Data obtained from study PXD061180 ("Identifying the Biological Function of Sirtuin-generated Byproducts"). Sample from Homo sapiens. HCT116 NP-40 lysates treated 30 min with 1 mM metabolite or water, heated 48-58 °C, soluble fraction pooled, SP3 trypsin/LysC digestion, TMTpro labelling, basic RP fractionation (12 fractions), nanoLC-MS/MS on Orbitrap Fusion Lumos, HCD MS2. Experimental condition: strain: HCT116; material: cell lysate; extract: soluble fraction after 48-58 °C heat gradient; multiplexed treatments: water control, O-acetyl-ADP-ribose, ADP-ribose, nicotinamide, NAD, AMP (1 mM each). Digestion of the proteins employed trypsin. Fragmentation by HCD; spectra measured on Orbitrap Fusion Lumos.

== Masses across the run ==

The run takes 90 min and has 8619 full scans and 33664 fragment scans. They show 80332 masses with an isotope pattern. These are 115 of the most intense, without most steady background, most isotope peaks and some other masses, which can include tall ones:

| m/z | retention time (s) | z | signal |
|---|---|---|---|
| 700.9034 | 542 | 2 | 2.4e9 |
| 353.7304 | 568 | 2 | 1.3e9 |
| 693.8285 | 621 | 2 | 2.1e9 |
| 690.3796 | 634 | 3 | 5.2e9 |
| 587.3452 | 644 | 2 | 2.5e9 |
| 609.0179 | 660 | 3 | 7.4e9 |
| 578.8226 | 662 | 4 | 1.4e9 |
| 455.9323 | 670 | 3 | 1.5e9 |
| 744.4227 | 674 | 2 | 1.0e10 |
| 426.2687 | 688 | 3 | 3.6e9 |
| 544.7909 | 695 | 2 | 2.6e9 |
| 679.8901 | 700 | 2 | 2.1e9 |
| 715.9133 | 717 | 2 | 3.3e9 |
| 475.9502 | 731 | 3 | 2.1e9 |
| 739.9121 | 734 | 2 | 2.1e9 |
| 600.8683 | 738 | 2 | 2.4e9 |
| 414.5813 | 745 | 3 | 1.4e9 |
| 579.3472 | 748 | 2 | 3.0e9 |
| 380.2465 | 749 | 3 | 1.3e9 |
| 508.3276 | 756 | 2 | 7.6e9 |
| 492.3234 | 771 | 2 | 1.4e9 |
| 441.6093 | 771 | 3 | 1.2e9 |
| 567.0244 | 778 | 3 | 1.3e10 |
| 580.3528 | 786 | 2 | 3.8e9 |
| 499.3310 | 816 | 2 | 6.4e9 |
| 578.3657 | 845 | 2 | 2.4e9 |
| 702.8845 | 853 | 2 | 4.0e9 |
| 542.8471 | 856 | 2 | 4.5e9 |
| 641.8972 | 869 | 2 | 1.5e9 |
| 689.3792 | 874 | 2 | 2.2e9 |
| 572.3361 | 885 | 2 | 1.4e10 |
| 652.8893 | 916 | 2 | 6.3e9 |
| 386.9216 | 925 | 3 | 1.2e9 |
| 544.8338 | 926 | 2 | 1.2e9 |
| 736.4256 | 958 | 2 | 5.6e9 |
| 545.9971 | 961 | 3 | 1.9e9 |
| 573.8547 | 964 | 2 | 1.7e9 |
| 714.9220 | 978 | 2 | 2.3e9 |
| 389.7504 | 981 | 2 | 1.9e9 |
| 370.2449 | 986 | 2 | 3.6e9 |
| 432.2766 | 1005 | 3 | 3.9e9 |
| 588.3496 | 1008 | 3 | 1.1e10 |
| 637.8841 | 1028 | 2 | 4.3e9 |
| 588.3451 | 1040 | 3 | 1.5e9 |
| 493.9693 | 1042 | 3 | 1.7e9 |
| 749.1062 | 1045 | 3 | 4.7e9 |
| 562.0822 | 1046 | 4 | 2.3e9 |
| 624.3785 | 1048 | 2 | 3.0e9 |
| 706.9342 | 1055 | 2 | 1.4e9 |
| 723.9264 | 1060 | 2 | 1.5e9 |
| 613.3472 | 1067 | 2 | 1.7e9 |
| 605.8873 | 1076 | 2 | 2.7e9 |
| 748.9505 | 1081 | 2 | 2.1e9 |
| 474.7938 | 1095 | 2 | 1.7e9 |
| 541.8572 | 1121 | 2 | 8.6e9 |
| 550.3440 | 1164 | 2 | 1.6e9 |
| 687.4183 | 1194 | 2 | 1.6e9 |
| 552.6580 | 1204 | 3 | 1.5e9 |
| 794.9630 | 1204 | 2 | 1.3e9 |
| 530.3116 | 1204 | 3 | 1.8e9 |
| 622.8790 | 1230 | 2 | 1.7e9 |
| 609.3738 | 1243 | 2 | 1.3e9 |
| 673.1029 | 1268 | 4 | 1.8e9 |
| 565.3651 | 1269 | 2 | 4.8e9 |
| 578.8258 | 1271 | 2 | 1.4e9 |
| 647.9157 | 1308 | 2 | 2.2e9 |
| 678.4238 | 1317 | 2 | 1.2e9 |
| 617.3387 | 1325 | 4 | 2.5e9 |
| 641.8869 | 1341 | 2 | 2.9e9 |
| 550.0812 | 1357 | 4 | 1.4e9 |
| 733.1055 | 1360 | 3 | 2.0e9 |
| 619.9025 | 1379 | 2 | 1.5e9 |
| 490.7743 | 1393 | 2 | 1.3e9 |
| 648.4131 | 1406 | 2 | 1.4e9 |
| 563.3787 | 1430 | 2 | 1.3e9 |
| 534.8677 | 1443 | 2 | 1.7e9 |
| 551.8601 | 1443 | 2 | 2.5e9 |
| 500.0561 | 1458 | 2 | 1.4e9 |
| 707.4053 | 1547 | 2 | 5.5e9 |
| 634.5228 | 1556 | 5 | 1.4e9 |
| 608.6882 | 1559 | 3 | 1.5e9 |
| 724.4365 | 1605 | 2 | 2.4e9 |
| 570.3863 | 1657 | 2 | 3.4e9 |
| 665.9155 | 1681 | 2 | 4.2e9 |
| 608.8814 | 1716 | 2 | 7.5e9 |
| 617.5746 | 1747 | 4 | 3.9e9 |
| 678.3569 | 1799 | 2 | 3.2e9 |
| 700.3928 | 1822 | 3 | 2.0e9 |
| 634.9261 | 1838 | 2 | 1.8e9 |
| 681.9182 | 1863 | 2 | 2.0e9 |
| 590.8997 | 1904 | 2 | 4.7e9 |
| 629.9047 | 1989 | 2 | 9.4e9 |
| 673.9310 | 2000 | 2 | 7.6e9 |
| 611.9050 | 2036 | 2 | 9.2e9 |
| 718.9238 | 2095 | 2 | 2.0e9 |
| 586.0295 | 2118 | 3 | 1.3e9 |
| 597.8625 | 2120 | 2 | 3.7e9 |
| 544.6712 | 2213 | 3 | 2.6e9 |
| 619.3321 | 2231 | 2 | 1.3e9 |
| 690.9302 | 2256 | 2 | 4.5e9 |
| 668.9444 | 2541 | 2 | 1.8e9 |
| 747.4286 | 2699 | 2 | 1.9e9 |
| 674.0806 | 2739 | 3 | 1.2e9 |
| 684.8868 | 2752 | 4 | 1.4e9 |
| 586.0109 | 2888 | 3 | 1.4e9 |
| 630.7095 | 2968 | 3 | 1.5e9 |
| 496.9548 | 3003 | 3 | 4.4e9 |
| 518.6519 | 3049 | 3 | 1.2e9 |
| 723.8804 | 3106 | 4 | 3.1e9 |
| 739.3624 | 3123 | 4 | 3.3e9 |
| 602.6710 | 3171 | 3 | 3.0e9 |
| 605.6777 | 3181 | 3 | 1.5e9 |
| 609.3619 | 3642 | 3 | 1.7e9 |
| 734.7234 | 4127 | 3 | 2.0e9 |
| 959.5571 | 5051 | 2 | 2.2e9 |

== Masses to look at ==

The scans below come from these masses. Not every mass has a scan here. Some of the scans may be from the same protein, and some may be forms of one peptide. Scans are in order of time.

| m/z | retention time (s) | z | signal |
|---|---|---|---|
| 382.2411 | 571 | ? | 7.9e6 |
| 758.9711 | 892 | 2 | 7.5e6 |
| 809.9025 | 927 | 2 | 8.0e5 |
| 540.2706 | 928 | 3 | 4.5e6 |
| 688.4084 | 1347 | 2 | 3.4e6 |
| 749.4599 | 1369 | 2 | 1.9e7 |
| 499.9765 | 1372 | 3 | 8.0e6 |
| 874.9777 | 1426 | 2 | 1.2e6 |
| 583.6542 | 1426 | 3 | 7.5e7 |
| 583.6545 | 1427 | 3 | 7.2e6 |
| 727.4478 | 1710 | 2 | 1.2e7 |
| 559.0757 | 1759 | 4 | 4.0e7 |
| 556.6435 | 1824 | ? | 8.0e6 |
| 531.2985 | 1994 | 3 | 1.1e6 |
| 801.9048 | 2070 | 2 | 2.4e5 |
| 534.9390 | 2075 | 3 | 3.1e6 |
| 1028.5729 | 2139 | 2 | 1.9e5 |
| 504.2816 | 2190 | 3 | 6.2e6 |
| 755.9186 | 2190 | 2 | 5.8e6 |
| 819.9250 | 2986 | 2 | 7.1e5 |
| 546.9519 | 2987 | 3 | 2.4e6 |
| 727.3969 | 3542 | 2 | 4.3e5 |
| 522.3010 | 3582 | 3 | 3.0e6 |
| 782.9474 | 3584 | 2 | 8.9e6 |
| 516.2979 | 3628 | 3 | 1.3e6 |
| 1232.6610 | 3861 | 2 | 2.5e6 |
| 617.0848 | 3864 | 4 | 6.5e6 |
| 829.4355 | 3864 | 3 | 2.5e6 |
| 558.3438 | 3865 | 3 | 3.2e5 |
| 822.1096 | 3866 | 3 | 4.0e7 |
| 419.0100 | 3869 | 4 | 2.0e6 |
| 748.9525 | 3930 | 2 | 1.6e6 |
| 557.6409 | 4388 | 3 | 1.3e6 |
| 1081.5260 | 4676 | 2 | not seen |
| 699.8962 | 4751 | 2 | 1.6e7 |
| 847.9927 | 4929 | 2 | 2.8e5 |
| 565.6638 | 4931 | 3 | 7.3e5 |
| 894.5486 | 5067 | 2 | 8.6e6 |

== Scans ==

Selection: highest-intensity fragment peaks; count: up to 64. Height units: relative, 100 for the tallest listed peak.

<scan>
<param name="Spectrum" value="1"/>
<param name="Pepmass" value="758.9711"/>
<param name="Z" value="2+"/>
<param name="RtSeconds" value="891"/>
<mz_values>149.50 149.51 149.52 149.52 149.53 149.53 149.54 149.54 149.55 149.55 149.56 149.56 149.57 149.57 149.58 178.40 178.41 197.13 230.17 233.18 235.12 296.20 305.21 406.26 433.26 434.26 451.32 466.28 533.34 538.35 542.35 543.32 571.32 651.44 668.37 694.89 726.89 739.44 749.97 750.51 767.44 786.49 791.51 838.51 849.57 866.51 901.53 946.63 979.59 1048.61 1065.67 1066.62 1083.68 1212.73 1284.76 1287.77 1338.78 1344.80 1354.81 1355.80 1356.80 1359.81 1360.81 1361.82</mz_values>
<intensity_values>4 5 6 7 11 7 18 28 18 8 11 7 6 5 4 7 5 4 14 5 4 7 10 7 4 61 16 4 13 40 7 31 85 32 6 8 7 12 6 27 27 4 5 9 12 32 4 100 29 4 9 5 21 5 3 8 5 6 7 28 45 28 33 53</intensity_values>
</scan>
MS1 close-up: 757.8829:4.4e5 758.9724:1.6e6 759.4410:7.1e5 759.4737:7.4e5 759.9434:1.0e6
Interpreted peaks: 451.32 -> y1; 538.35 -> y2; 651.44 -> y3; 750.51 -> y4; 849.57 -> y5; 946.63 -> y6; 1083.68 -> y7; 542.35 -> y7++; 434.26 -> b1; 571.32 -> b2; 668.37 -> b3; 767.44 -> b4; 866.51 -> b5; 979.59 -> b6; 1066.62 -> b7; 1065.67 -> y7-H2O; 533.34 -> y7-H2O++; 1048.61 -> b7-H2O; 406.26 -> a1; 543.32 -> a2; 739.44 -> a4; 838.51 -> a5; 749.97 -> parent-H2O++; 197.13 -> int PV; 235.12 -> int HP; 296.20 -> int PVV; 433.26 -> int HPVV; 305.21 -> tag ion
Likeliest peptide: (+304.21)-EHPVVISK(+304.21)
Confidence in the match: 0.99
From: Multifunctional protein CAD (CAD, P27708)

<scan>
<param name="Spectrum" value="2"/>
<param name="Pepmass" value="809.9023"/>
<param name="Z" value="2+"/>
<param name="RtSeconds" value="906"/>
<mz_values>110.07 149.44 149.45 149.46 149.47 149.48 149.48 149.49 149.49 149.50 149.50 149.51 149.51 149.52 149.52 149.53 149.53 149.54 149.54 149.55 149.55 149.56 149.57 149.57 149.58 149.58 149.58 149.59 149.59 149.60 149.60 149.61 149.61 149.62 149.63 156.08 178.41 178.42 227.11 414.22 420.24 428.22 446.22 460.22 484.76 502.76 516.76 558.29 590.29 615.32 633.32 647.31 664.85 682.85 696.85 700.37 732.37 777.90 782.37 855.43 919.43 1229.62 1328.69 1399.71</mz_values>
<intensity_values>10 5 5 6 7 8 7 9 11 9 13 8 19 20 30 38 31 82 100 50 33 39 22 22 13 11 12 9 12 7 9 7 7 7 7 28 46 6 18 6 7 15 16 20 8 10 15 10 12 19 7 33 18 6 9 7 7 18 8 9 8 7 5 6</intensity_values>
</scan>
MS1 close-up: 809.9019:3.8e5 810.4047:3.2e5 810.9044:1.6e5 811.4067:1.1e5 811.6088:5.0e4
Interpreted peaks: 156.08 -> y1; 227.11 -> y2; 420.24 -> b1; 782.37 -> b4; 919.43 -> b5; 460.22 -> b5++; 516.76 -> b6++; 590.29 -> b7++; 647.31 -> b8++; 696.85 -> b9++; 732.37 -> b10++; 855.43 -> b5-CH4SO; 1229.62 -> b8-CH4SO; 1328.69 -> b9-CH4SO; 777.90 -> parent-CH4SO++; 110.07 -> H immonium
Likeliest peptide: (+304.21)-DQM(+15.99)SHLFNVAH
Confidence in the match: 0.99
From: Multifunctional protein CAD (CAD, P27708)

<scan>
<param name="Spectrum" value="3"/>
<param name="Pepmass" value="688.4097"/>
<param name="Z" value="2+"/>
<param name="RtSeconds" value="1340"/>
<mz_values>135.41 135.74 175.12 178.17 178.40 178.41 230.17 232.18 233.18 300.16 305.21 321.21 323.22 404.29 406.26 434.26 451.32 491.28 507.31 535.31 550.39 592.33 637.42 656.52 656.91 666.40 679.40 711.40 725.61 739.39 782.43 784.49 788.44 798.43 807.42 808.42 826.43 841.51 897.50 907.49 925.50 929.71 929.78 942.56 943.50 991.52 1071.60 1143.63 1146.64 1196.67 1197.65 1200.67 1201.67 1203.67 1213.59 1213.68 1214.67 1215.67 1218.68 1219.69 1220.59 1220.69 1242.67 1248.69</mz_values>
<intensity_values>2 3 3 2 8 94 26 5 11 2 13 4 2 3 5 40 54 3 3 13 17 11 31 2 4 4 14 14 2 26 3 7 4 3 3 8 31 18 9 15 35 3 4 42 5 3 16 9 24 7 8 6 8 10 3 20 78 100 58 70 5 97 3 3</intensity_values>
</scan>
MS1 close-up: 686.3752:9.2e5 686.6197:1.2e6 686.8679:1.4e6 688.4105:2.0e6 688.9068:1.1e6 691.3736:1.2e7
Interpreted peaks: 451.32 -> y1; 550.39 -> y2; 637.42 -> y3; 784.49 -> y4; 841.51 -> y5; 942.56 -> y6; 434.26 -> b1; 535.31 -> b2; 592.33 -> b3; 739.39 -> b4; 826.43 -> b5; 925.50 -> b6; 808.42 -> b5-H2O; 907.49 -> b6-H2O; 406.26 -> a1; 507.31 -> a2; 711.40 -> a4; 798.43 -> a5; 897.50 -> a6; 679.40 -> parent-H2O++; 305.21 -> tag ion
Likeliest peptide: (+304.21)-ETGFSVK(+304.21)
Confidence in the match: 0.99
From: Tyrosine-protein phosphatase non-receptor type 2 (PTPN2, P17706)

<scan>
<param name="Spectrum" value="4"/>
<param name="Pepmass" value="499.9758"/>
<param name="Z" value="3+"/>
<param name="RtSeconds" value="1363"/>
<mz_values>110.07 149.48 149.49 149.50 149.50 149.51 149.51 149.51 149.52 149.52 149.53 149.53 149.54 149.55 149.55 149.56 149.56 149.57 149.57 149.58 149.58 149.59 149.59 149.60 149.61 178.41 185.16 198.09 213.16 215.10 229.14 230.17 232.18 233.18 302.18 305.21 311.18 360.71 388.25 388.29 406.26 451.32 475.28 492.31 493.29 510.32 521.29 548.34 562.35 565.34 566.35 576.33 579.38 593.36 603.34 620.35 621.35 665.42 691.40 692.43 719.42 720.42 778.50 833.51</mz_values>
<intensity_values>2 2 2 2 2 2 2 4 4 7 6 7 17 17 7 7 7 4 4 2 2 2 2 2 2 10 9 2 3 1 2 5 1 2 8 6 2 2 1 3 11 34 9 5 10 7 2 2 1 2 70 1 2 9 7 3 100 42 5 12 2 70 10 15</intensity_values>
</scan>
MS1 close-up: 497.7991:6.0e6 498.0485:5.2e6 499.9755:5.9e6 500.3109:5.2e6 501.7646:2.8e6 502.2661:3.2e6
Interpreted peaks: 451.32 -> y1; 566.35 -> y2; 665.42 -> y3; 778.50 -> y4; 406.26 -> b1; 493.29 -> b2; 621.35 -> b3; 720.42 -> b4; 833.51 -> b5; 548.34 -> y2-H2O; 475.28 -> b2-H2O; 603.34 -> b3-H2O; 593.36 -> a3; 692.43 -> a4; 185.16 -> int VL-CO; 213.16 -> int VL; 215.10 -> int VD; 305.21 -> tag ion
Likeliest peptide: (+304.21)-TSQVLVDK(+304.21)
Confidence in the match: 0.99
From: Multifunctional protein CAD (CAD, P27708)

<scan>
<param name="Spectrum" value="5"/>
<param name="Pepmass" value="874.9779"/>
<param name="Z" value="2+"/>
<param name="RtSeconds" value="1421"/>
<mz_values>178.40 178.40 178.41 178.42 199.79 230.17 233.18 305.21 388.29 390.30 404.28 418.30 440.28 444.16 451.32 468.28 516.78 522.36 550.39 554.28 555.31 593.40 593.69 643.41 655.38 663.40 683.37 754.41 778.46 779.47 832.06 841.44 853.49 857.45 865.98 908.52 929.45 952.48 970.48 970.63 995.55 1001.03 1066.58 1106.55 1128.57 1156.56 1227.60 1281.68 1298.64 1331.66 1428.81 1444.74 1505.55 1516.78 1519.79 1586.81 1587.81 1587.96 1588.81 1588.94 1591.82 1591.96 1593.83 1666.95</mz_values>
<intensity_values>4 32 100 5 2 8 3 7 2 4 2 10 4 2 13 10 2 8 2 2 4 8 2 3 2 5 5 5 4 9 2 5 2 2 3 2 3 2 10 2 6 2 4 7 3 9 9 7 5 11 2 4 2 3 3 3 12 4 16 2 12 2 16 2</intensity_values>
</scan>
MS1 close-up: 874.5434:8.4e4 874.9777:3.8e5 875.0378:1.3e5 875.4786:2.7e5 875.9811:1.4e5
Interpreted peaks: 451.32 -> y1; 522.36 -> y2; 593.40 -> y3; 779.47 -> y4; 908.52 -> y5; 995.55 -> y6; 1066.58 -> y7; 1281.68 -> y9; 468.28 -> b1; 555.31 -> b2; 683.37 -> b3; 754.41 -> b4; 841.44 -> b5; 970.48 -> b6; 1156.56 -> b7; 1227.60 -> b8; 1298.64 -> b9; 952.48 -> b6-H2O; 440.28 -> a1; 655.38 -> a3; 1128.57 -> a7; 865.98 -> parent-H2O++; 305.21 -> tag ion
Likeliest peptide: (+304.21)-YSQASEWAAK(+304.21)
Confidence in the match: 0.99
From: Glucosamine-6-phosphate deaminase 1 (GNPDA1, P46926)

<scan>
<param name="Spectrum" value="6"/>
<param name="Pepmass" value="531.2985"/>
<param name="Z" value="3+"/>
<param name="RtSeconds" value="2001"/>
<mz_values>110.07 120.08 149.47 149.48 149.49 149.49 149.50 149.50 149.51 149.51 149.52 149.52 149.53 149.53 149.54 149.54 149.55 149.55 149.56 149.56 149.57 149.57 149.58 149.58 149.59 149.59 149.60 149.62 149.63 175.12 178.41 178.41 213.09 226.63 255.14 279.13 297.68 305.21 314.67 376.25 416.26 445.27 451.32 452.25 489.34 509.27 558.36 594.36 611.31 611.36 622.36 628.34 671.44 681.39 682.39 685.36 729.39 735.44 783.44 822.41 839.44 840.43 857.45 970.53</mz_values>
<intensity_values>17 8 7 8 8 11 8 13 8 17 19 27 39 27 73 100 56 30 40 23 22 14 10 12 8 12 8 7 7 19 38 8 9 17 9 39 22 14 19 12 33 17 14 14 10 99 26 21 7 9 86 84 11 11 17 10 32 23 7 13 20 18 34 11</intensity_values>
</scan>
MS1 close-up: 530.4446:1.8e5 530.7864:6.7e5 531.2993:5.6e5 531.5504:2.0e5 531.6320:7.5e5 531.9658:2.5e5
Interpreted peaks: 175.12 -> y1; 416.26 -> y3; 628.34 -> y5; 314.67 -> y5++; 729.39 -> y6; 857.45 -> y7; 970.53 -> y8; 452.25 -> b1; 509.27 -> b2; 622.36 -> b3; 735.44 -> b4; 611.31 -> y5-NH3; 839.44 -> y7-H2O; 840.43 -> y7-NH3; 445.27 -> b2-CH4SO; 558.36 -> b3-CH4SO; 671.44 -> b4-CH4SO; 594.36 -> a3; 305.21 -> tag ion
Likeliest peptide: (+304.21)-M(+15.99)GLIQTPDQLR
Confidence in the match: 0.99
From: Tyrosine-protein phosphatase non-receptor type 2 (PTPN2, P17706)

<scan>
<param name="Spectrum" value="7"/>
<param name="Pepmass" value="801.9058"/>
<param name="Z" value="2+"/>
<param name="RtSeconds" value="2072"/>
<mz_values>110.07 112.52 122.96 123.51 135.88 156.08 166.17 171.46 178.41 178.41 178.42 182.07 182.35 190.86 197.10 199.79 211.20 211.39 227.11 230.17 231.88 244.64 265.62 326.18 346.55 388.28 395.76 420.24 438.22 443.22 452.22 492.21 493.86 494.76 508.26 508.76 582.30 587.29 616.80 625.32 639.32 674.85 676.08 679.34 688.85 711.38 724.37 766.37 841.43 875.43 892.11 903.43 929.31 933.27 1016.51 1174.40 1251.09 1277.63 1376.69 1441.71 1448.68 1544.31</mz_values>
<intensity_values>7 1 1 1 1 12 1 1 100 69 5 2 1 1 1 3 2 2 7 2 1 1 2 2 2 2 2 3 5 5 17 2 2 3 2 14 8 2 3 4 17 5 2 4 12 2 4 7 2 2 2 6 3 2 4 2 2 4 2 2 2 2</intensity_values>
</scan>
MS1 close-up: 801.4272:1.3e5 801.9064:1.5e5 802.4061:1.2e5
Relative to scan 2, the neutral mass is about 15.99 Da lighter. The peaks in common include that scan's b1, y1 and y2. Shifted by that mass, divided by the ion's charge: that scan's b4 to 766.37, b5 to 903.43, b5++ to 452.22, b6++ to 508.76, b7++ to 582.30.
Interpreted peaks: 156.08 -> y1; 227.11 -> y2; 326.18 -> y3; 587.29 -> y5; 420.24 -> b1; 679.34 -> b3; 766.37 -> b4; 903.43 -> b5; 452.22 -> b5++; 1016.51 -> b6; 508.76 -> b6++; 582.30 -> b7++; 1277.63 -> b8; 639.32 -> b8++; 1376.69 -> b9; 688.85 -> b9++; 724.37 -> b10++; 443.22 -> b5-H2O++; 875.43 -> a5; 110.07 -> H immonium
Likeliest peptide: (+304.21)-DQMSHLFNVAH
Confidence in the match: 0.99
From: Multifunctional protein CAD (CAD, P27708)

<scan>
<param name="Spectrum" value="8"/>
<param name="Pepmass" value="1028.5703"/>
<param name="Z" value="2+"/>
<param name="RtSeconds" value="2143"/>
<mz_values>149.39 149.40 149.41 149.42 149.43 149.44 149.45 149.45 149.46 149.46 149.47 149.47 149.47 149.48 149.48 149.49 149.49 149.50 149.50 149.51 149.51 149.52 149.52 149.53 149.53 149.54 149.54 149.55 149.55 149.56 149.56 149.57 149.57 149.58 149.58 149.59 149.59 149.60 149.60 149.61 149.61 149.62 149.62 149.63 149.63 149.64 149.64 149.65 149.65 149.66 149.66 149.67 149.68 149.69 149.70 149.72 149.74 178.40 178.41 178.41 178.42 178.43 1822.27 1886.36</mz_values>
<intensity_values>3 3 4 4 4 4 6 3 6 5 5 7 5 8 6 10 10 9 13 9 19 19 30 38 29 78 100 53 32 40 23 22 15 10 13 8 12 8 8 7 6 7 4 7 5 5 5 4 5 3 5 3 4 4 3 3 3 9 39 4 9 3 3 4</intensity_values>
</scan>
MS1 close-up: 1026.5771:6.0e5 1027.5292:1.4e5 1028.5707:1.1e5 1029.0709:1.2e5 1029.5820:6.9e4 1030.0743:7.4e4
Interpreted peaks: -
Likeliest peptide: (+304.21)-GGQTALNC(+57.02)GVELTK(+304.21)
Confidence in the match: 0.60
From: Multifunctional protein CAD (CAD, P27708), if the peptide is right

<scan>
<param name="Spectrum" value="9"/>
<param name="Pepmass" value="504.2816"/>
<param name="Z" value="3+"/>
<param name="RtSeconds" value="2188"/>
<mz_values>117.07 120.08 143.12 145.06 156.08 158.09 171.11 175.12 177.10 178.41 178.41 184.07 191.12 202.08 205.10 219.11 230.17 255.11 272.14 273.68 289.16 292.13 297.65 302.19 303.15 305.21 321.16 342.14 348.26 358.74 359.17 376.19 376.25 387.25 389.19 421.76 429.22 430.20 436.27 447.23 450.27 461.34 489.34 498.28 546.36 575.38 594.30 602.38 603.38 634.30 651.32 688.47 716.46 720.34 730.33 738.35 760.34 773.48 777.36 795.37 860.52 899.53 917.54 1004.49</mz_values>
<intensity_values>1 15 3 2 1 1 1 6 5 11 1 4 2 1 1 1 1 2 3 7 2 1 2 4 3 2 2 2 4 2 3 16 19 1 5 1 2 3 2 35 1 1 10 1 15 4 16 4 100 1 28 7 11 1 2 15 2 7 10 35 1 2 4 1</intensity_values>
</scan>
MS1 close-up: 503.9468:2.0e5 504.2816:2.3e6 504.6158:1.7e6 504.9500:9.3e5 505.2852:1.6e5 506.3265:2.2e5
Interpreted peaks: 175.12 -> y1; 289.16 -> y2; 376.19 -> y3; 447.23 -> y4; 594.30 -> y5; 297.65 -> y5++; 651.32 -> y6; 738.35 -> y7; 795.37 -> y8; 376.25 -> b1; 489.34 -> b2; 546.36 -> b3; 603.38 -> b4; 716.46 -> b5; 773.48 -> b6; 860.52 -> b7; 917.54 -> b8; 158.09 -> y1-NH3; 272.14 -> y2-NH3; 359.17 -> y3-NH3; 429.22 -> y4-H2O; 430.20 -> y4-NH3; 634.30 -> y6-NH3; 720.34 -> y7-H2O; 777.36 -> y8-H2O; 389.19 -> y8-H2O++; 1004.49 -> y11-H2O; 899.53 -> b8-H2O; 348.26 -> a1; 461.34 -> a2; 575.38 -> a4; 688.47 -> a5; 498.28 -> parent-H2O+++; 117.07 -> int GS-CO; 143.12 -> int LG-CO; 145.06 -> int GS; 171.11 -> int LG; 177.10 -> int GF-CO; 184.07 -> int SN-H2O; 191.12 -> int FA-CO; 202.08 -> int SN; 205.10 -> int GF; 219.11 -> int FA; 292.13 -> int SGF; 120.08 -> F immonium; 305.21 -> tag ion
Likeliest peptide: (+304.21)-ALGGLGSGFASNR
Confidence in the match: 0.99
From: Multifunctional protein CAD (CAD, P27708)

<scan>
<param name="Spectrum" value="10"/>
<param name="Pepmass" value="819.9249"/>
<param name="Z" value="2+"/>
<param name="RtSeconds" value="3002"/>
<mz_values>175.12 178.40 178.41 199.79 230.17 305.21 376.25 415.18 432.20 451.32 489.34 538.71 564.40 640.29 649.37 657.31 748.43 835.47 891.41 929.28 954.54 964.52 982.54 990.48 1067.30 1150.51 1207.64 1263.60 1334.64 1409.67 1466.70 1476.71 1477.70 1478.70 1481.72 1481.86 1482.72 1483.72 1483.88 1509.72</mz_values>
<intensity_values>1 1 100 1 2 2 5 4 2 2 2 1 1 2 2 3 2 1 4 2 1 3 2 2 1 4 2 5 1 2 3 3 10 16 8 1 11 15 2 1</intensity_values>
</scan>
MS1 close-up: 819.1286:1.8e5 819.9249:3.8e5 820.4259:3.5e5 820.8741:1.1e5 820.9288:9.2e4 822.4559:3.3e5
Interpreted peaks: 175.12 -> y1; 432.20 -> y3; 657.31 -> y5; 891.41 -> y7; 990.48 -> y8; 1150.51 -> y9; 1263.60 -> y10; 376.25 -> b1; 489.34 -> b2; 649.37 -> b3; 748.43 -> b4; 835.47 -> b5; 982.54 -> b6; 1207.64 -> b8; 415.18 -> y3-NH3; 640.29 -> y5-NH3; 964.52 -> b6-H2O; 954.54 -> a6; 305.21 -> tag ion
Likeliest peptide: (+304.21)-ALC(+57.02)VSFPQPC(+57.02)R
Confidence in the match: 0.99
From: Aminopeptidase B (RNPEP, Q9H4A4)

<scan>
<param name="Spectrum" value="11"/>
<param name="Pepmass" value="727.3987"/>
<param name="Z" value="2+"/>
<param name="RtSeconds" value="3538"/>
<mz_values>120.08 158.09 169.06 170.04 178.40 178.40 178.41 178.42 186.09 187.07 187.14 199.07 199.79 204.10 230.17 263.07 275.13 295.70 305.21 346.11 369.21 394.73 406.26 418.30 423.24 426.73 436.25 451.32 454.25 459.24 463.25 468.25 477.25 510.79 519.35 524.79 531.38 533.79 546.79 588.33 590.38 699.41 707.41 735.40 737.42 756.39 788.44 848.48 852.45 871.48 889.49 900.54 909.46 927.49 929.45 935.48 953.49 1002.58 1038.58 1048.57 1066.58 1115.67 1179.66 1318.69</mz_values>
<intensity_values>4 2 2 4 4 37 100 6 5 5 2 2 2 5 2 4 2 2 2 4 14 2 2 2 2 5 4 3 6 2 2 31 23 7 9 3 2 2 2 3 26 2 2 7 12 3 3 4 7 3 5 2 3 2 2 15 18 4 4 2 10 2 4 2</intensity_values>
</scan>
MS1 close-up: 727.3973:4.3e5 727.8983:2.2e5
Interpreted peaks: 204.10 -> y2; 275.13 -> y3; 406.26 -> b1; 519.35 -> b2; 590.38 -> b3; 737.42 -> b4; 852.45 -> b5; 953.49 -> b6; 1066.58 -> b7; 1179.66 -> b8; 186.09 -> y2-H2O; 187.07 -> y2-NH3; 788.44 -> b5-CH4SO; 889.49 -> b6-CH4SO; 935.48 -> b6-H2O; 1002.58 -> b7-CH4SO; 1048.57 -> b7-H2O; 1115.67 -> b8-CH4SO; 1038.58 -> a7; 305.21 -> tag ion
Likeliest peptide: (+304.21)-TLAM(+15.99)DTILANA
Confidence in the match: 0.99
From: Glucosamine-6-phosphate deaminase 1 (GNPDA1, P46926) (or a close relative)

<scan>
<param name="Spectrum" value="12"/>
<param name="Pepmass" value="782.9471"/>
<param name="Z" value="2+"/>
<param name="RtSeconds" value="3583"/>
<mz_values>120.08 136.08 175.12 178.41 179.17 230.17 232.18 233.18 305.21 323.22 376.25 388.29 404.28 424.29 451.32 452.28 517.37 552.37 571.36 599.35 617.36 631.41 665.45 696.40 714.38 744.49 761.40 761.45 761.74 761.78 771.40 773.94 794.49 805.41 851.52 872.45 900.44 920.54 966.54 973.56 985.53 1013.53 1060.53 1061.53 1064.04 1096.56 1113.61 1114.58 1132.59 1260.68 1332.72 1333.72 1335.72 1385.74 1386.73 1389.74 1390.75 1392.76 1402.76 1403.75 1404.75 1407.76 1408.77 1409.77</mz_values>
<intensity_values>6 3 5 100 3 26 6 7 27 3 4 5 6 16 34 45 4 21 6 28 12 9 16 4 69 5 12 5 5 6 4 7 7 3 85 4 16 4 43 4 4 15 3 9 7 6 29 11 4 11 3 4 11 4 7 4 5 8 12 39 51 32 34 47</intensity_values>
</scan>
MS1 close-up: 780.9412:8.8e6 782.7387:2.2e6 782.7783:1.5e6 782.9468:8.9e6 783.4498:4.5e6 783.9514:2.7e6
Interpreted peaks: 451.32 -> y1; 552.37 -> y2; 665.45 -> y3; 794.49 -> y4; 851.52 -> y5; 966.54 -> y6; 1113.61 -> y7; 452.28 -> b1; 599.35 -> b2; 714.38 -> b3; 771.40 -> b4; 900.44 -> b5; 1013.53 -> b6; 1114.58 -> b7; 1096.56 -> b7-H2O; 424.29 -> a1; 571.36 -> a2; 872.45 -> a5; 985.53 -> a6; 773.94 -> parent-H2O++; 120.08 -> F immonium; 305.21 -> tag ion
Likeliest peptide: (+304.21)-FFDGELTK(+304.21)
Confidence in the match: 0.99
From: Glucosamine-6-phosphate deaminase 1 (GNPDA1, P46926)

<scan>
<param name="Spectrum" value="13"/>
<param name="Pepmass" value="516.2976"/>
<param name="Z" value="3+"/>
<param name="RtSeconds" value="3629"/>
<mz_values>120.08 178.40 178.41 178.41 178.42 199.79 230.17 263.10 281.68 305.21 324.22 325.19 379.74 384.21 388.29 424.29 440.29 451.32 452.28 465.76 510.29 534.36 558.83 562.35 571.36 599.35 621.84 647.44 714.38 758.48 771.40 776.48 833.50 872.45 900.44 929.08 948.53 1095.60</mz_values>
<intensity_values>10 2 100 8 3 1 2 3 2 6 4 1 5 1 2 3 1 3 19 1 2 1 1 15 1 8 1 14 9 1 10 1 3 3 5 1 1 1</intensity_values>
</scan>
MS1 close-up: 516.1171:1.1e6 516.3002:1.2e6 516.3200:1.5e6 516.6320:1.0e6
Against scan 12, this peptide measures about 18.01 Da lighter. Recurring here: scan 12's b1, b2, b3, b4, b5 and y1. Moved by the same mass: scan 12's y2 to 534.36, y3 to 647.44, y4 to 776.48, y5 to 833.50, y6 to 948.53.
Interpreted peaks: 451.32 -> y1; 534.36 -> y2; 647.44 -> y3; 324.22 -> y3++; 776.48 -> y4; 833.50 -> y5; 948.53 -> y6; 1095.60 -> y7; 452.28 -> b1; 599.35 -> b2; 714.38 -> b3; 771.40 -> b4; 900.44 -> b5; 758.48 -> y4-H2O; 379.74 -> y4-H2O++; 465.76 -> y6-H2O++; 424.29 -> a1; 571.36 -> a2; 872.45 -> a5; 510.29 -> parent-H2O+++; 263.10 -> int FD; 120.08 -> F immonium; 305.21 -> tag ion
Likeliest peptide: (+304.21)-FFDGELT(-18.01)K(+304.21)
Confidence in the match: 0.90
From: Glucosamine-6-phosphate deaminase 1 (GNPDA1, P46926)

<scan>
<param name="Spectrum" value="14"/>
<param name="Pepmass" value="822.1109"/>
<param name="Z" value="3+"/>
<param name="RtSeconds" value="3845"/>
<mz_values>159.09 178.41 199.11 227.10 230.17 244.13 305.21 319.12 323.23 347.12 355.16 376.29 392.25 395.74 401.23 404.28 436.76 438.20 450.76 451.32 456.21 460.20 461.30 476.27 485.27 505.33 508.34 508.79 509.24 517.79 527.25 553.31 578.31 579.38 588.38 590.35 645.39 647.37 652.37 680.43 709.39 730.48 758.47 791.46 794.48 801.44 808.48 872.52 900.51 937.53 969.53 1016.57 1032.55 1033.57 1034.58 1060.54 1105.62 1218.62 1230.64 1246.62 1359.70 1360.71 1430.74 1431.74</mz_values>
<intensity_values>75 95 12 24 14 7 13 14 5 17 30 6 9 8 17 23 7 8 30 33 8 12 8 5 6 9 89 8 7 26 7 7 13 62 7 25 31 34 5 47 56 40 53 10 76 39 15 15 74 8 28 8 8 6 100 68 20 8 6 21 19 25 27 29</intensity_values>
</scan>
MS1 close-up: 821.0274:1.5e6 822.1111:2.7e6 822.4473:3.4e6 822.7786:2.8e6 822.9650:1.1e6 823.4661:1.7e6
Interpreted peaks: 451.32 -> y1; 508.34 -> y2; 579.38 -> y3; 680.43 -> y4; 808.48 -> y5; 937.53 -> y6; 1034.58 -> y7; 517.79 -> y7++; 1105.62 -> y8; 553.31 -> y8++; 404.28 -> b1; 461.30 -> b2; 590.35 -> b3; 647.37 -> b4; 801.44 -> b6; 900.51 -> b7; 1060.54 -> b8; 1246.62 -> b9; 1359.70 -> b10; 1430.74 -> b11; 791.46 -> y5-NH3; 395.74 -> y5-H2O++; 1016.57 -> y7-H2O; 508.79 -> y7-H2O++; 376.29 -> a1; 872.52 -> a7; 1032.55 -> a8; 1218.62 -> a9; 199.11 -> int PE-CO; 227.10 -> int PE; 319.12 -> int C(+57.02)W-CO; 347.12 -> int C(+57.02)W; 355.16 -> int PEQ; 456.21 -> int PEQT; 460.20 -> int C(+57.02)WL; 527.25 -> int PEQTA; 159.09 -> W immonium; 305.21 -> tag ion; 1360.71 -> b10 13C; 1431.74 -> b11 13C
Likeliest peptide: (+304.21)-VGEGPGVC(+57.02)WLAPEQTAGK(+304.21)
Confidence in the match: 0.99
From: Aminopeptidase B (RNPEP, Q9H4A4)

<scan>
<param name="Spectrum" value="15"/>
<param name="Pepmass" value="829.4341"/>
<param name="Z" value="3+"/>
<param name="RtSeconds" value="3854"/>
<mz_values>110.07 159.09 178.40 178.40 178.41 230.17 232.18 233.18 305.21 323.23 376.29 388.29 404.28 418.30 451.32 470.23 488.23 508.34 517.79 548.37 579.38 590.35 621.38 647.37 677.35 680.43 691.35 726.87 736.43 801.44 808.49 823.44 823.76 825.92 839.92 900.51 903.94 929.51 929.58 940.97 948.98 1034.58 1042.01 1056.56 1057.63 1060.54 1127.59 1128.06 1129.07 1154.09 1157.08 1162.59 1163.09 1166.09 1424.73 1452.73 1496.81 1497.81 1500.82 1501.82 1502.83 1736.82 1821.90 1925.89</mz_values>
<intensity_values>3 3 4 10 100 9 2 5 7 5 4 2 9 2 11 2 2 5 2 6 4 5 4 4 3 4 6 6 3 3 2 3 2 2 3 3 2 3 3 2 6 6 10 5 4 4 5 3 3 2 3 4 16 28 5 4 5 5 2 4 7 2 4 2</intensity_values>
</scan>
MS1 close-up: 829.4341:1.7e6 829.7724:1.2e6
Interpreted peaks: -
Likeliest peptide: not identified

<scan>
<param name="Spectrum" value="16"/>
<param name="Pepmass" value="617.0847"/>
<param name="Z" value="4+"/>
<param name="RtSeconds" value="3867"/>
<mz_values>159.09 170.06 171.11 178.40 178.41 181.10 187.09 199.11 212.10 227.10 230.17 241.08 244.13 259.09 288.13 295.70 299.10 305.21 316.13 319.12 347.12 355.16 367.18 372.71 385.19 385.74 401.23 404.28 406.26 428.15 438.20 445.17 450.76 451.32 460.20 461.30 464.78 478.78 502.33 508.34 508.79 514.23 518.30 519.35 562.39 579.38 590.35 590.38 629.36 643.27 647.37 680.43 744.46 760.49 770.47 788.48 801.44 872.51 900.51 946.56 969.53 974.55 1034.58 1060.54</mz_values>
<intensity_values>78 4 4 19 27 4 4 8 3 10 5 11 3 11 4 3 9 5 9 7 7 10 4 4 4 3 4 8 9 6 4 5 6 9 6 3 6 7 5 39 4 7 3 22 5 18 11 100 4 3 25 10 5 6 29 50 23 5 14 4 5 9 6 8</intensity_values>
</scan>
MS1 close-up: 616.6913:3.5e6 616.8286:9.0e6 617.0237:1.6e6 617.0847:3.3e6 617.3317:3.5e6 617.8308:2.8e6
Interpreted peaks: 451.32 -> y1; 508.34 -> y2; 579.38 -> y3; 680.43 -> y4; 1034.58 -> y7; 404.28 -> b1; 461.30 -> b2; 590.35 -> b3; 647.37 -> b4; 801.44 -> b6; 900.51 -> b7; 1060.54 -> b8; 508.79 -> y7-H2O++; 629.36 -> b4-H2O; 872.51 -> a7; 212.10 -> int GPG; 355.16 -> int PEQ; 460.20 -> int C(+57.02)WL; 159.09 -> W immonium; 305.21 -> tag ion
Likeliest peptide: (+304.21)-VGEGPGVC(+57.02)WLAPEQTAGK(+304.21) selected as M+1
Confidence in the match: 0.99
From: Aminopeptidase B (RNPEP, Q9H4A4)

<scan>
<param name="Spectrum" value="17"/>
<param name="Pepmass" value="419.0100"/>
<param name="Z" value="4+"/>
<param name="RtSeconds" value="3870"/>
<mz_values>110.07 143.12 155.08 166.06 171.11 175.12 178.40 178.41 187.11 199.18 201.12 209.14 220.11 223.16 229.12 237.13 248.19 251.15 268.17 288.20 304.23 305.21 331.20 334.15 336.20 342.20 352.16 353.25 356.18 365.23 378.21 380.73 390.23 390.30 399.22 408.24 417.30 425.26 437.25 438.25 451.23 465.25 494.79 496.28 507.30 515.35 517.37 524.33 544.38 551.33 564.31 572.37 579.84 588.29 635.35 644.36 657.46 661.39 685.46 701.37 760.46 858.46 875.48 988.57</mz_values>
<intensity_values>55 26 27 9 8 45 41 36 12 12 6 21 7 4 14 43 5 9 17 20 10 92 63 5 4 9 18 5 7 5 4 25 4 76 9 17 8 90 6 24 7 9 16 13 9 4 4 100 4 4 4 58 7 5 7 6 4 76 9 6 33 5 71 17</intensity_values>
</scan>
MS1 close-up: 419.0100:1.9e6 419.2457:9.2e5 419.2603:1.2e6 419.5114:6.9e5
Interpreted peaks: 175.12 -> y1; 288.20 -> y2; 425.26 -> y3; 524.33 -> y4; 661.39 -> y5; 331.20 -> y5++; 760.46 -> y6; 380.73 -> y6++; 875.48 -> y7; 438.25 -> y7++; 988.57 -> y8; 494.79 -> y8++; 551.33 -> y9++; 579.84 -> y10++; 515.35 -> b2; 572.37 -> b3; 685.46 -> b4; 408.24 -> y3-NH3; 507.30 -> y4-NH3; 644.36 -> y5-NH3; 858.46 -> y7-NH3; 390.30 -> a1; 544.38 -> a3; 657.46 -> a4; 143.12 -> int GL-CO; 155.08 -> int PG; 171.11 -> int GL; 201.12 -> int ID-CO; 209.14 -> int VH-CO; 223.16 -> int HL-CO; 229.12 -> int ID; 237.13 -> int VH; 251.15 -> int HL; 268.17 -> int PGL; 336.20 -> int VHV; 342.20 -> int LID; 352.16 -> int DVH; 399.22 -> int GLID; 451.23 -> int DVHV; 465.25 -> int IDVH; 496.28 -> int PGLID; 110.07 -> H immonium; 305.21 -> tag ion
Likeliest peptide: (+304.21)-LPGLIDVHVHLR
Confidence in the match: 0.99
From: Multifunctional protein CAD (CAD, P27708)

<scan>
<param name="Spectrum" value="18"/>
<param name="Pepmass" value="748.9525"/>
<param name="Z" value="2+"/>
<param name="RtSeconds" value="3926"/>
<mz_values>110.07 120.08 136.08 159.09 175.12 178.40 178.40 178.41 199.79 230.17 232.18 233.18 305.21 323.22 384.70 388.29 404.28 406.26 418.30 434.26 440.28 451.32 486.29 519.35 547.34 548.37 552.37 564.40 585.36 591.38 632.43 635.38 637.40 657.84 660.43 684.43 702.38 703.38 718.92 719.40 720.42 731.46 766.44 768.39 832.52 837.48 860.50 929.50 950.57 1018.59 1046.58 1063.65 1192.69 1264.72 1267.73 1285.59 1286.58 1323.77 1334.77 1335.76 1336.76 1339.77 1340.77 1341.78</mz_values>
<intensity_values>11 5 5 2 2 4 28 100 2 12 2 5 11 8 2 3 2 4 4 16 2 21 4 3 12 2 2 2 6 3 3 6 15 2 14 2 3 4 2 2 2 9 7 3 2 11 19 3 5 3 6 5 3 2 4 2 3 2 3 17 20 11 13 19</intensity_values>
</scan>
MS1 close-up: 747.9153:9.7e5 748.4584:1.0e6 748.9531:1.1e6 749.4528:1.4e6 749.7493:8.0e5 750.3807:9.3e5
Interpreted peaks: 451.32 -> y1; 637.40 -> y2; 766.44 -> y3; 837.48 -> y4; 950.57 -> y5; 1063.65 -> y6; 434.26 -> b1; 547.34 -> b2; 660.43 -> b3; 731.46 -> b4; 860.50 -> b5; 1046.58 -> b6; 406.26 -> a1; 519.35 -> a2; 632.43 -> a3; 832.52 -> a5; 1018.59 -> a6; 159.09 -> W immonium; 305.21 -> tag ion
Likeliest peptide: (+304.21)-ELLAEWK(+304.21)
Confidence in the match: 0.99
From: DNA polymerase iota (POLI, Q9UNA4)

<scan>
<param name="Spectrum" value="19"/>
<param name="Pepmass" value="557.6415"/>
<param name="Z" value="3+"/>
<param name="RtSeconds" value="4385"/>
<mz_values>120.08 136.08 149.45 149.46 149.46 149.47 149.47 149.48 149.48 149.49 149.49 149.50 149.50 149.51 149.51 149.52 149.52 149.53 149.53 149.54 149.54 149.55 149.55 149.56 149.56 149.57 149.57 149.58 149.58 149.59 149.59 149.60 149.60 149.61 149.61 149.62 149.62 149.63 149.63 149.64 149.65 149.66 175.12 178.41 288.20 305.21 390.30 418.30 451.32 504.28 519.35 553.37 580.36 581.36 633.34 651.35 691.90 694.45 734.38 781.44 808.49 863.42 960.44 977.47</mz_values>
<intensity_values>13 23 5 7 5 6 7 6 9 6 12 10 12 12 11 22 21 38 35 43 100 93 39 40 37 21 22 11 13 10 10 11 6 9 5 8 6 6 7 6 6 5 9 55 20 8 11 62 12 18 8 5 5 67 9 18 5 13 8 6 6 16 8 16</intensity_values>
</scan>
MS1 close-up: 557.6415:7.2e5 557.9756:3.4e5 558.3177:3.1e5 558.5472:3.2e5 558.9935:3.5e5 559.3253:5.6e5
Interpreted peaks: 175.12 -> y1; 288.20 -> y2; 504.28 -> y4; 651.35 -> y5; 734.38 -> y6; 863.42 -> y7; 977.47 -> y8; 418.30 -> b1; 581.36 -> b2; 694.45 -> b3; 808.49 -> b4; 633.34 -> y5-H2O; 960.44 -> y8-NH3; 390.30 -> a1; 553.37 -> a2; 120.08 -> F immonium; 136.08 -> Y immonium; 305.21 -> tag ion
Likeliest peptide: (+304.21)-LYLNET(-18.01)FSELR
Confidence in the match: 0.80
Not ruled out: (+304.21)-LYLNE(-18.01)TFSELR 0.10
Same sequence; the site is what is uncertain.
From: Multifunctional protein CAD (CAD, P27708)

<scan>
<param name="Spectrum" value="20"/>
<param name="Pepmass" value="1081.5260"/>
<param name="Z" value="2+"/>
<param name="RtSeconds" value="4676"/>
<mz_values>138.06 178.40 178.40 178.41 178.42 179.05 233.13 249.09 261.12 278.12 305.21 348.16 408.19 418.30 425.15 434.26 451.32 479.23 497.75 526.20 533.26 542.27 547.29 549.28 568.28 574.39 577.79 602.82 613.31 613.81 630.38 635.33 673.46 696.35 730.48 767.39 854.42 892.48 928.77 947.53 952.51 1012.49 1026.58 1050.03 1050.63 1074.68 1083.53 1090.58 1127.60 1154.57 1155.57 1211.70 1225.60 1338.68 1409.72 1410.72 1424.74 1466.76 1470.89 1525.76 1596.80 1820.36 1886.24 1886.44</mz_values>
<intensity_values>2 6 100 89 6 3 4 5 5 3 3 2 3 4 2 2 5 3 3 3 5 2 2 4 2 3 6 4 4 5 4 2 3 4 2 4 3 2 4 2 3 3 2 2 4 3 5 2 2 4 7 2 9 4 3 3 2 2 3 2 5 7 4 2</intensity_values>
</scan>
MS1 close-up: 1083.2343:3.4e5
Interpreted peaks: 179.05 -> y1; 278.12 -> y2; 425.15 -> y3; 526.20 -> y4; 434.26 -> b1; 549.28 -> b2; 696.35 -> b3; 767.39 -> b4; 854.42 -> b5; 1012.49 -> b7; 1083.53 -> b8; 1154.57 -> b9; 1225.60 -> b10; 1338.68 -> b11; 1409.72 -> b12; 1466.76 -> b13; 305.21 -> tag ion; 1410.72 -> b12 13C
Likeliest peptide: (+304.21)-EDFASGTAAALAGGITM(+15.99)VC(+57.02)
Confidence in the match: 0.90
From: Multifunctional protein CAD (CAD, P27708)

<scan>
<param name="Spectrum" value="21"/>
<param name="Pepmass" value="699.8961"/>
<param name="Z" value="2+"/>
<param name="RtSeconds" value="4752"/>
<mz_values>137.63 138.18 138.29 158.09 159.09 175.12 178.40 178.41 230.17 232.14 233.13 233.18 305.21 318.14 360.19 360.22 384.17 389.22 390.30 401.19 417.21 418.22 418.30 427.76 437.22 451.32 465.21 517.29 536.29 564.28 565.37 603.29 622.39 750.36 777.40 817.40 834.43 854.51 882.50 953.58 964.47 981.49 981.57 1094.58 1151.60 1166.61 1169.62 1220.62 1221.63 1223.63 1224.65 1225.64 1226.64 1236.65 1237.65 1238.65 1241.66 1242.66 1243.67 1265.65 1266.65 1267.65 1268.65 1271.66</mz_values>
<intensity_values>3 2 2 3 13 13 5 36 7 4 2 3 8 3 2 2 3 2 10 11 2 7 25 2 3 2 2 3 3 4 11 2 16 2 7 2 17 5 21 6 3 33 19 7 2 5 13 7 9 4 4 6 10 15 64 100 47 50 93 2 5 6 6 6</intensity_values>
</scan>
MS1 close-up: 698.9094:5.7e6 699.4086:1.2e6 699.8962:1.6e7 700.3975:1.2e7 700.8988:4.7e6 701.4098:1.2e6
Interpreted peaks: 175.12 -> y1; 232.14 -> y2; 418.22 -> y3; 517.29 -> y4; 777.40 -> y6; 834.43 -> y7; 981.49 -> y8; 418.30 -> b1; 565.37 -> b2; 622.39 -> b3; 882.50 -> b5; 981.57 -> b6; 158.09 -> y1-NH3; 401.19 -> y3-NH3; 817.40 -> y7-NH3; 964.47 -> y8-NH3; 390.30 -> a1; 854.51 -> a5; 953.58 -> a6; 318.14 -> int GPY; 360.19 -> int PYV; 417.21 -> int GPYV; 465.21 -> int FGPY; 603.29 -> int PYVWG; 159.09 -> W immonium; 305.21 -> tag ion
Likeliest peptide: (+304.21)-LFGPYVWGR
Confidence in the match: 0.99
From: Aminopeptidase B (RNPEP, Q9H4A4)

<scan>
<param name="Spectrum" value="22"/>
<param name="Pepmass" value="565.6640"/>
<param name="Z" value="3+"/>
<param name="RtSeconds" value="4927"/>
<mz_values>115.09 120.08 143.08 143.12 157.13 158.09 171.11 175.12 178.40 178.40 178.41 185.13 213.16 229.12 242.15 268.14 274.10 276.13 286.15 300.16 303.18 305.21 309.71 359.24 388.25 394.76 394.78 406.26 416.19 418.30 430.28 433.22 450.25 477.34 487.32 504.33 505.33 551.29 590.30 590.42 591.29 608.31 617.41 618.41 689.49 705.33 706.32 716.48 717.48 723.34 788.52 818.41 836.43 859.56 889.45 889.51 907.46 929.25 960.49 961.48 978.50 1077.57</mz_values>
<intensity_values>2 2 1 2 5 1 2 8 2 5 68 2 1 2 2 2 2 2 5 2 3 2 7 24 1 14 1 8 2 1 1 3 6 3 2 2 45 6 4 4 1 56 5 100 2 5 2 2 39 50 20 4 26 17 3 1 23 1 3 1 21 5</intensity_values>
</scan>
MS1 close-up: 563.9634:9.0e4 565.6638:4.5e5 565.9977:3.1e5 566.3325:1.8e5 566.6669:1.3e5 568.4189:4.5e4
Interpreted peaks: 175.12 -> y1; 303.18 -> y2; 450.25 -> y3; 551.29 -> y4; 608.31 -> y5; 723.34 -> y6; 836.43 -> y7; 907.46 -> y8; 978.50 -> y9; 1077.57 -> y10; 406.26 -> b1; 505.33 -> b2; 618.41 -> b3; 717.48 -> b4; 788.52 -> b5; 859.56 -> b6; 158.09 -> y1-NH3; 286.15 -> y2-NH3; 433.22 -> y3-NH3; 590.30 -> y5-H2O; 591.29 -> y5-NH3; 705.33 -> y6-H2O; 706.32 -> y6-NH3; 818.41 -> y7-H2O; 889.45 -> y8-H2O; 960.49 -> y9-H2O; 961.48 -> y9-NH3; 487.32 -> b2-H2O; 477.34 -> a2; 590.42 -> a3; 689.49 -> a4; 115.09 -> int AA-CO; 143.08 -> int AA; 143.12 -> int VA-CO; 157.13 -> int AL-CO; 171.11 -> int VA; 185.13 -> int AL; 213.16 -> int VI; 229.12 -> int LD; 242.15 -> int VAA; 274.10 -> int DGT; 276.13 -> int FQ; 300.16 -> int ALD; 120.08 -> F immonium; 305.21 -> tag ion
Likeliest peptide: (+304.21)-TVIVAALDGTFQR
Confidence in the match: 0.99
From: Thymidine kinase, cytosolic (TK1, P04183)

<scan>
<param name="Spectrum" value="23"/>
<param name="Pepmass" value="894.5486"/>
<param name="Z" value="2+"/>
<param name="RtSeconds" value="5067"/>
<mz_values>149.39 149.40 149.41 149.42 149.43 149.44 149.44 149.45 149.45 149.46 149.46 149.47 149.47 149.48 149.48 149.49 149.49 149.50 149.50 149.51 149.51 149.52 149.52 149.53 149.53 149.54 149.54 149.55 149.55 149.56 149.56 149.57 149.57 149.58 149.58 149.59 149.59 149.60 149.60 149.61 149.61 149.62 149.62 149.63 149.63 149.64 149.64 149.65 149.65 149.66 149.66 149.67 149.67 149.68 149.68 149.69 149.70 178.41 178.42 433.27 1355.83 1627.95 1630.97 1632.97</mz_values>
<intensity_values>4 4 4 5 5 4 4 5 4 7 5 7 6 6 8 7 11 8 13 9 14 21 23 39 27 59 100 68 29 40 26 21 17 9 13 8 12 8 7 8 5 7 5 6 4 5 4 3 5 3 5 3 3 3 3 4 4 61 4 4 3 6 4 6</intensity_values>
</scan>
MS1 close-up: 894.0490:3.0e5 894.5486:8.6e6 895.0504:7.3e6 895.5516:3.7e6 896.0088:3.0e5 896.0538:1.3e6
Interpreted peaks: -
Likeliest peptide: unidentified

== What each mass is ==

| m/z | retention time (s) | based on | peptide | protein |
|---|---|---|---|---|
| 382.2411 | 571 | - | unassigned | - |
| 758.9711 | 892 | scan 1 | (+304.21)-EHPVVISK(+304.21) | CAD |
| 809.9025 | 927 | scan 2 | (+304.21)-DQM(+15.99)SHLFNVAH | CAD |
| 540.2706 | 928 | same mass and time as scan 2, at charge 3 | (+304.21)-DQM(+15.99)SHLFNVAH | CAD |
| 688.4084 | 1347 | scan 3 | (+304.21)-ETGFSVK(+304.21) | PTPN2 |
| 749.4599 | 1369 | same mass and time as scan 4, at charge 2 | (+304.21)-TSQVLVDK(+304.21) | CAD |
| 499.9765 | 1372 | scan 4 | (+304.21)-TSQVLVDK(+304.21) | CAD |
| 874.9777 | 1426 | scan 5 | (+304.21)-YSQASEWAAK(+304.21) | GNPDA1 |
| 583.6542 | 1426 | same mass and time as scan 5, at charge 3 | (+304.21)-YSQASEWAAK(+304.21) | GNPDA1 |
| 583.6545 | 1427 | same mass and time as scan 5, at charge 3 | (+304.21)-YSQASEWAAK(+304.21) | GNPDA1 |
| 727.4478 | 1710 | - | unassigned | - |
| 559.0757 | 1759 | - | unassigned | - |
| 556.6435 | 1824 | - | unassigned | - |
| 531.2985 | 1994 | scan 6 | (+304.21)-M(+15.99)GLIQTPDQLR | PTPN2 |
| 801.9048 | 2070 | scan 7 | (+304.21)-DQMSHLFNVAH | CAD |
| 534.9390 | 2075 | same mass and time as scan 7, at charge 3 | (+304.21)-DQMSHLFNVAH | CAD |
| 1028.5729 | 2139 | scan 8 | (+304.21)-GGQTALNC(+57.02)GVELTK(+304.21) (uncertain) | CAD, if the peptide is right |
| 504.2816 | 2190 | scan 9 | (+304.21)-ALGGLGSGFASNR | CAD |
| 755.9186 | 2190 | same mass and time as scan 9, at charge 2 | (+304.21)-ALGGLGSGFASNR | CAD |
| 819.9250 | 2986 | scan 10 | (+304.21)-ALC(+57.02)VSFPQPC(+57.02)R | RNPEP |
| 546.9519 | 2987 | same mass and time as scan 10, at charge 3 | (+304.21)-ALC(+57.02)VSFPQPC(+57.02)R | RNPEP |
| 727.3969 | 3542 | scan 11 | (+304.21)-TLAM(+15.99)DTILANA | GNPDA1 (or a close relative) |
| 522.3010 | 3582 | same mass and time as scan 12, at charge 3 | (+304.21)-FFDGELTK(+304.21) | GNPDA1 |
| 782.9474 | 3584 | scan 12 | (+304.21)-FFDGELTK(+304.21) | GNPDA1 |
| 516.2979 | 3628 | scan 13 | (+304.21)-FFDGELT(-18.01)K(+304.21) | GNPDA1 |
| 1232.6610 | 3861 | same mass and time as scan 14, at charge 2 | (+304.21)-VGEGPGVC(+57.02)WLAPEQTAGK(+304.21) | RNPEP |
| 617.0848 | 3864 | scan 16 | (+304.21)-VGEGPGVC(+57.02)WLAPEQTAGK(+304.21) selected as M+1 | RNPEP |
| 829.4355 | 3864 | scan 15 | unassigned | - |
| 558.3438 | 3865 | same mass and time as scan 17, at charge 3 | (+304.21)-LPGLIDVHVHLR | CAD |
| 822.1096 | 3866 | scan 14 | (+304.21)-VGEGPGVC(+57.02)WLAPEQTAGK(+304.21) | RNPEP |
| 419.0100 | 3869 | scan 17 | (+304.21)-LPGLIDVHVHLR | CAD |
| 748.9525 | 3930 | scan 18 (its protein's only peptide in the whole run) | (+304.21)-ELLAEWK(+304.21) | POLI (rests on one peptide) |
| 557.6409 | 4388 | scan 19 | (+304.21)-LYLNET(-18.01)FSELR (site uncertain) | CAD |
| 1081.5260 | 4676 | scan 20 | (+304.21)-EDFASGTAAALAGGITM(+15.99)VC(+57.02) | CAD |
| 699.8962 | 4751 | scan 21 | (+304.21)-LFGPYVWGR | RNPEP |
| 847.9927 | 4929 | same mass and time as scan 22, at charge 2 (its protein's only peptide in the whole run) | (+304.21)-TVIVAALDGTFQR | TK1 (rests on one peptide) |
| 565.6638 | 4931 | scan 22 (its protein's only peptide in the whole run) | (+304.21)-TVIVAALDGTFQR | TK1 (rests on one peptide) |
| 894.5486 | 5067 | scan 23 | unassigned | - |

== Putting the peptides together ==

- Scans 1, 2, 4, 7, 9, 17, 19 and 20: 7 peptides of Multifunctional protein CAD (CAD, P27708). These scans cover residues 559-571, 585-592, 1120-1127, 1464-1475, 1483-1501, 1557-1567 and 1935-1945 of its 2225 residues. Scan 8 may belong here too.
- Scans 3 and 6: 2 peptides of Tyrosine-protein phosphatase non-receptor type 2 (PTPN2, P17706). These scans cover residues 138-144 and 256-266 of its 415 residues.
- Scans 5, 11, 12 and 13: 3 peptides of Glucosamine-6-phosphate deaminase 1 (GNPDA1, P46926). These scans cover residues 9-18, 161-171 and 173-180 of its 289 residues. 1 of the peptides could also come from a close relative.
- Scans 10, 14, 16 and 21: 3 peptides of Aminopeptidase B (RNPEP, Q9H4A4). These scans cover residues 121-131, 144-161 and 277-285 of its 650 residues.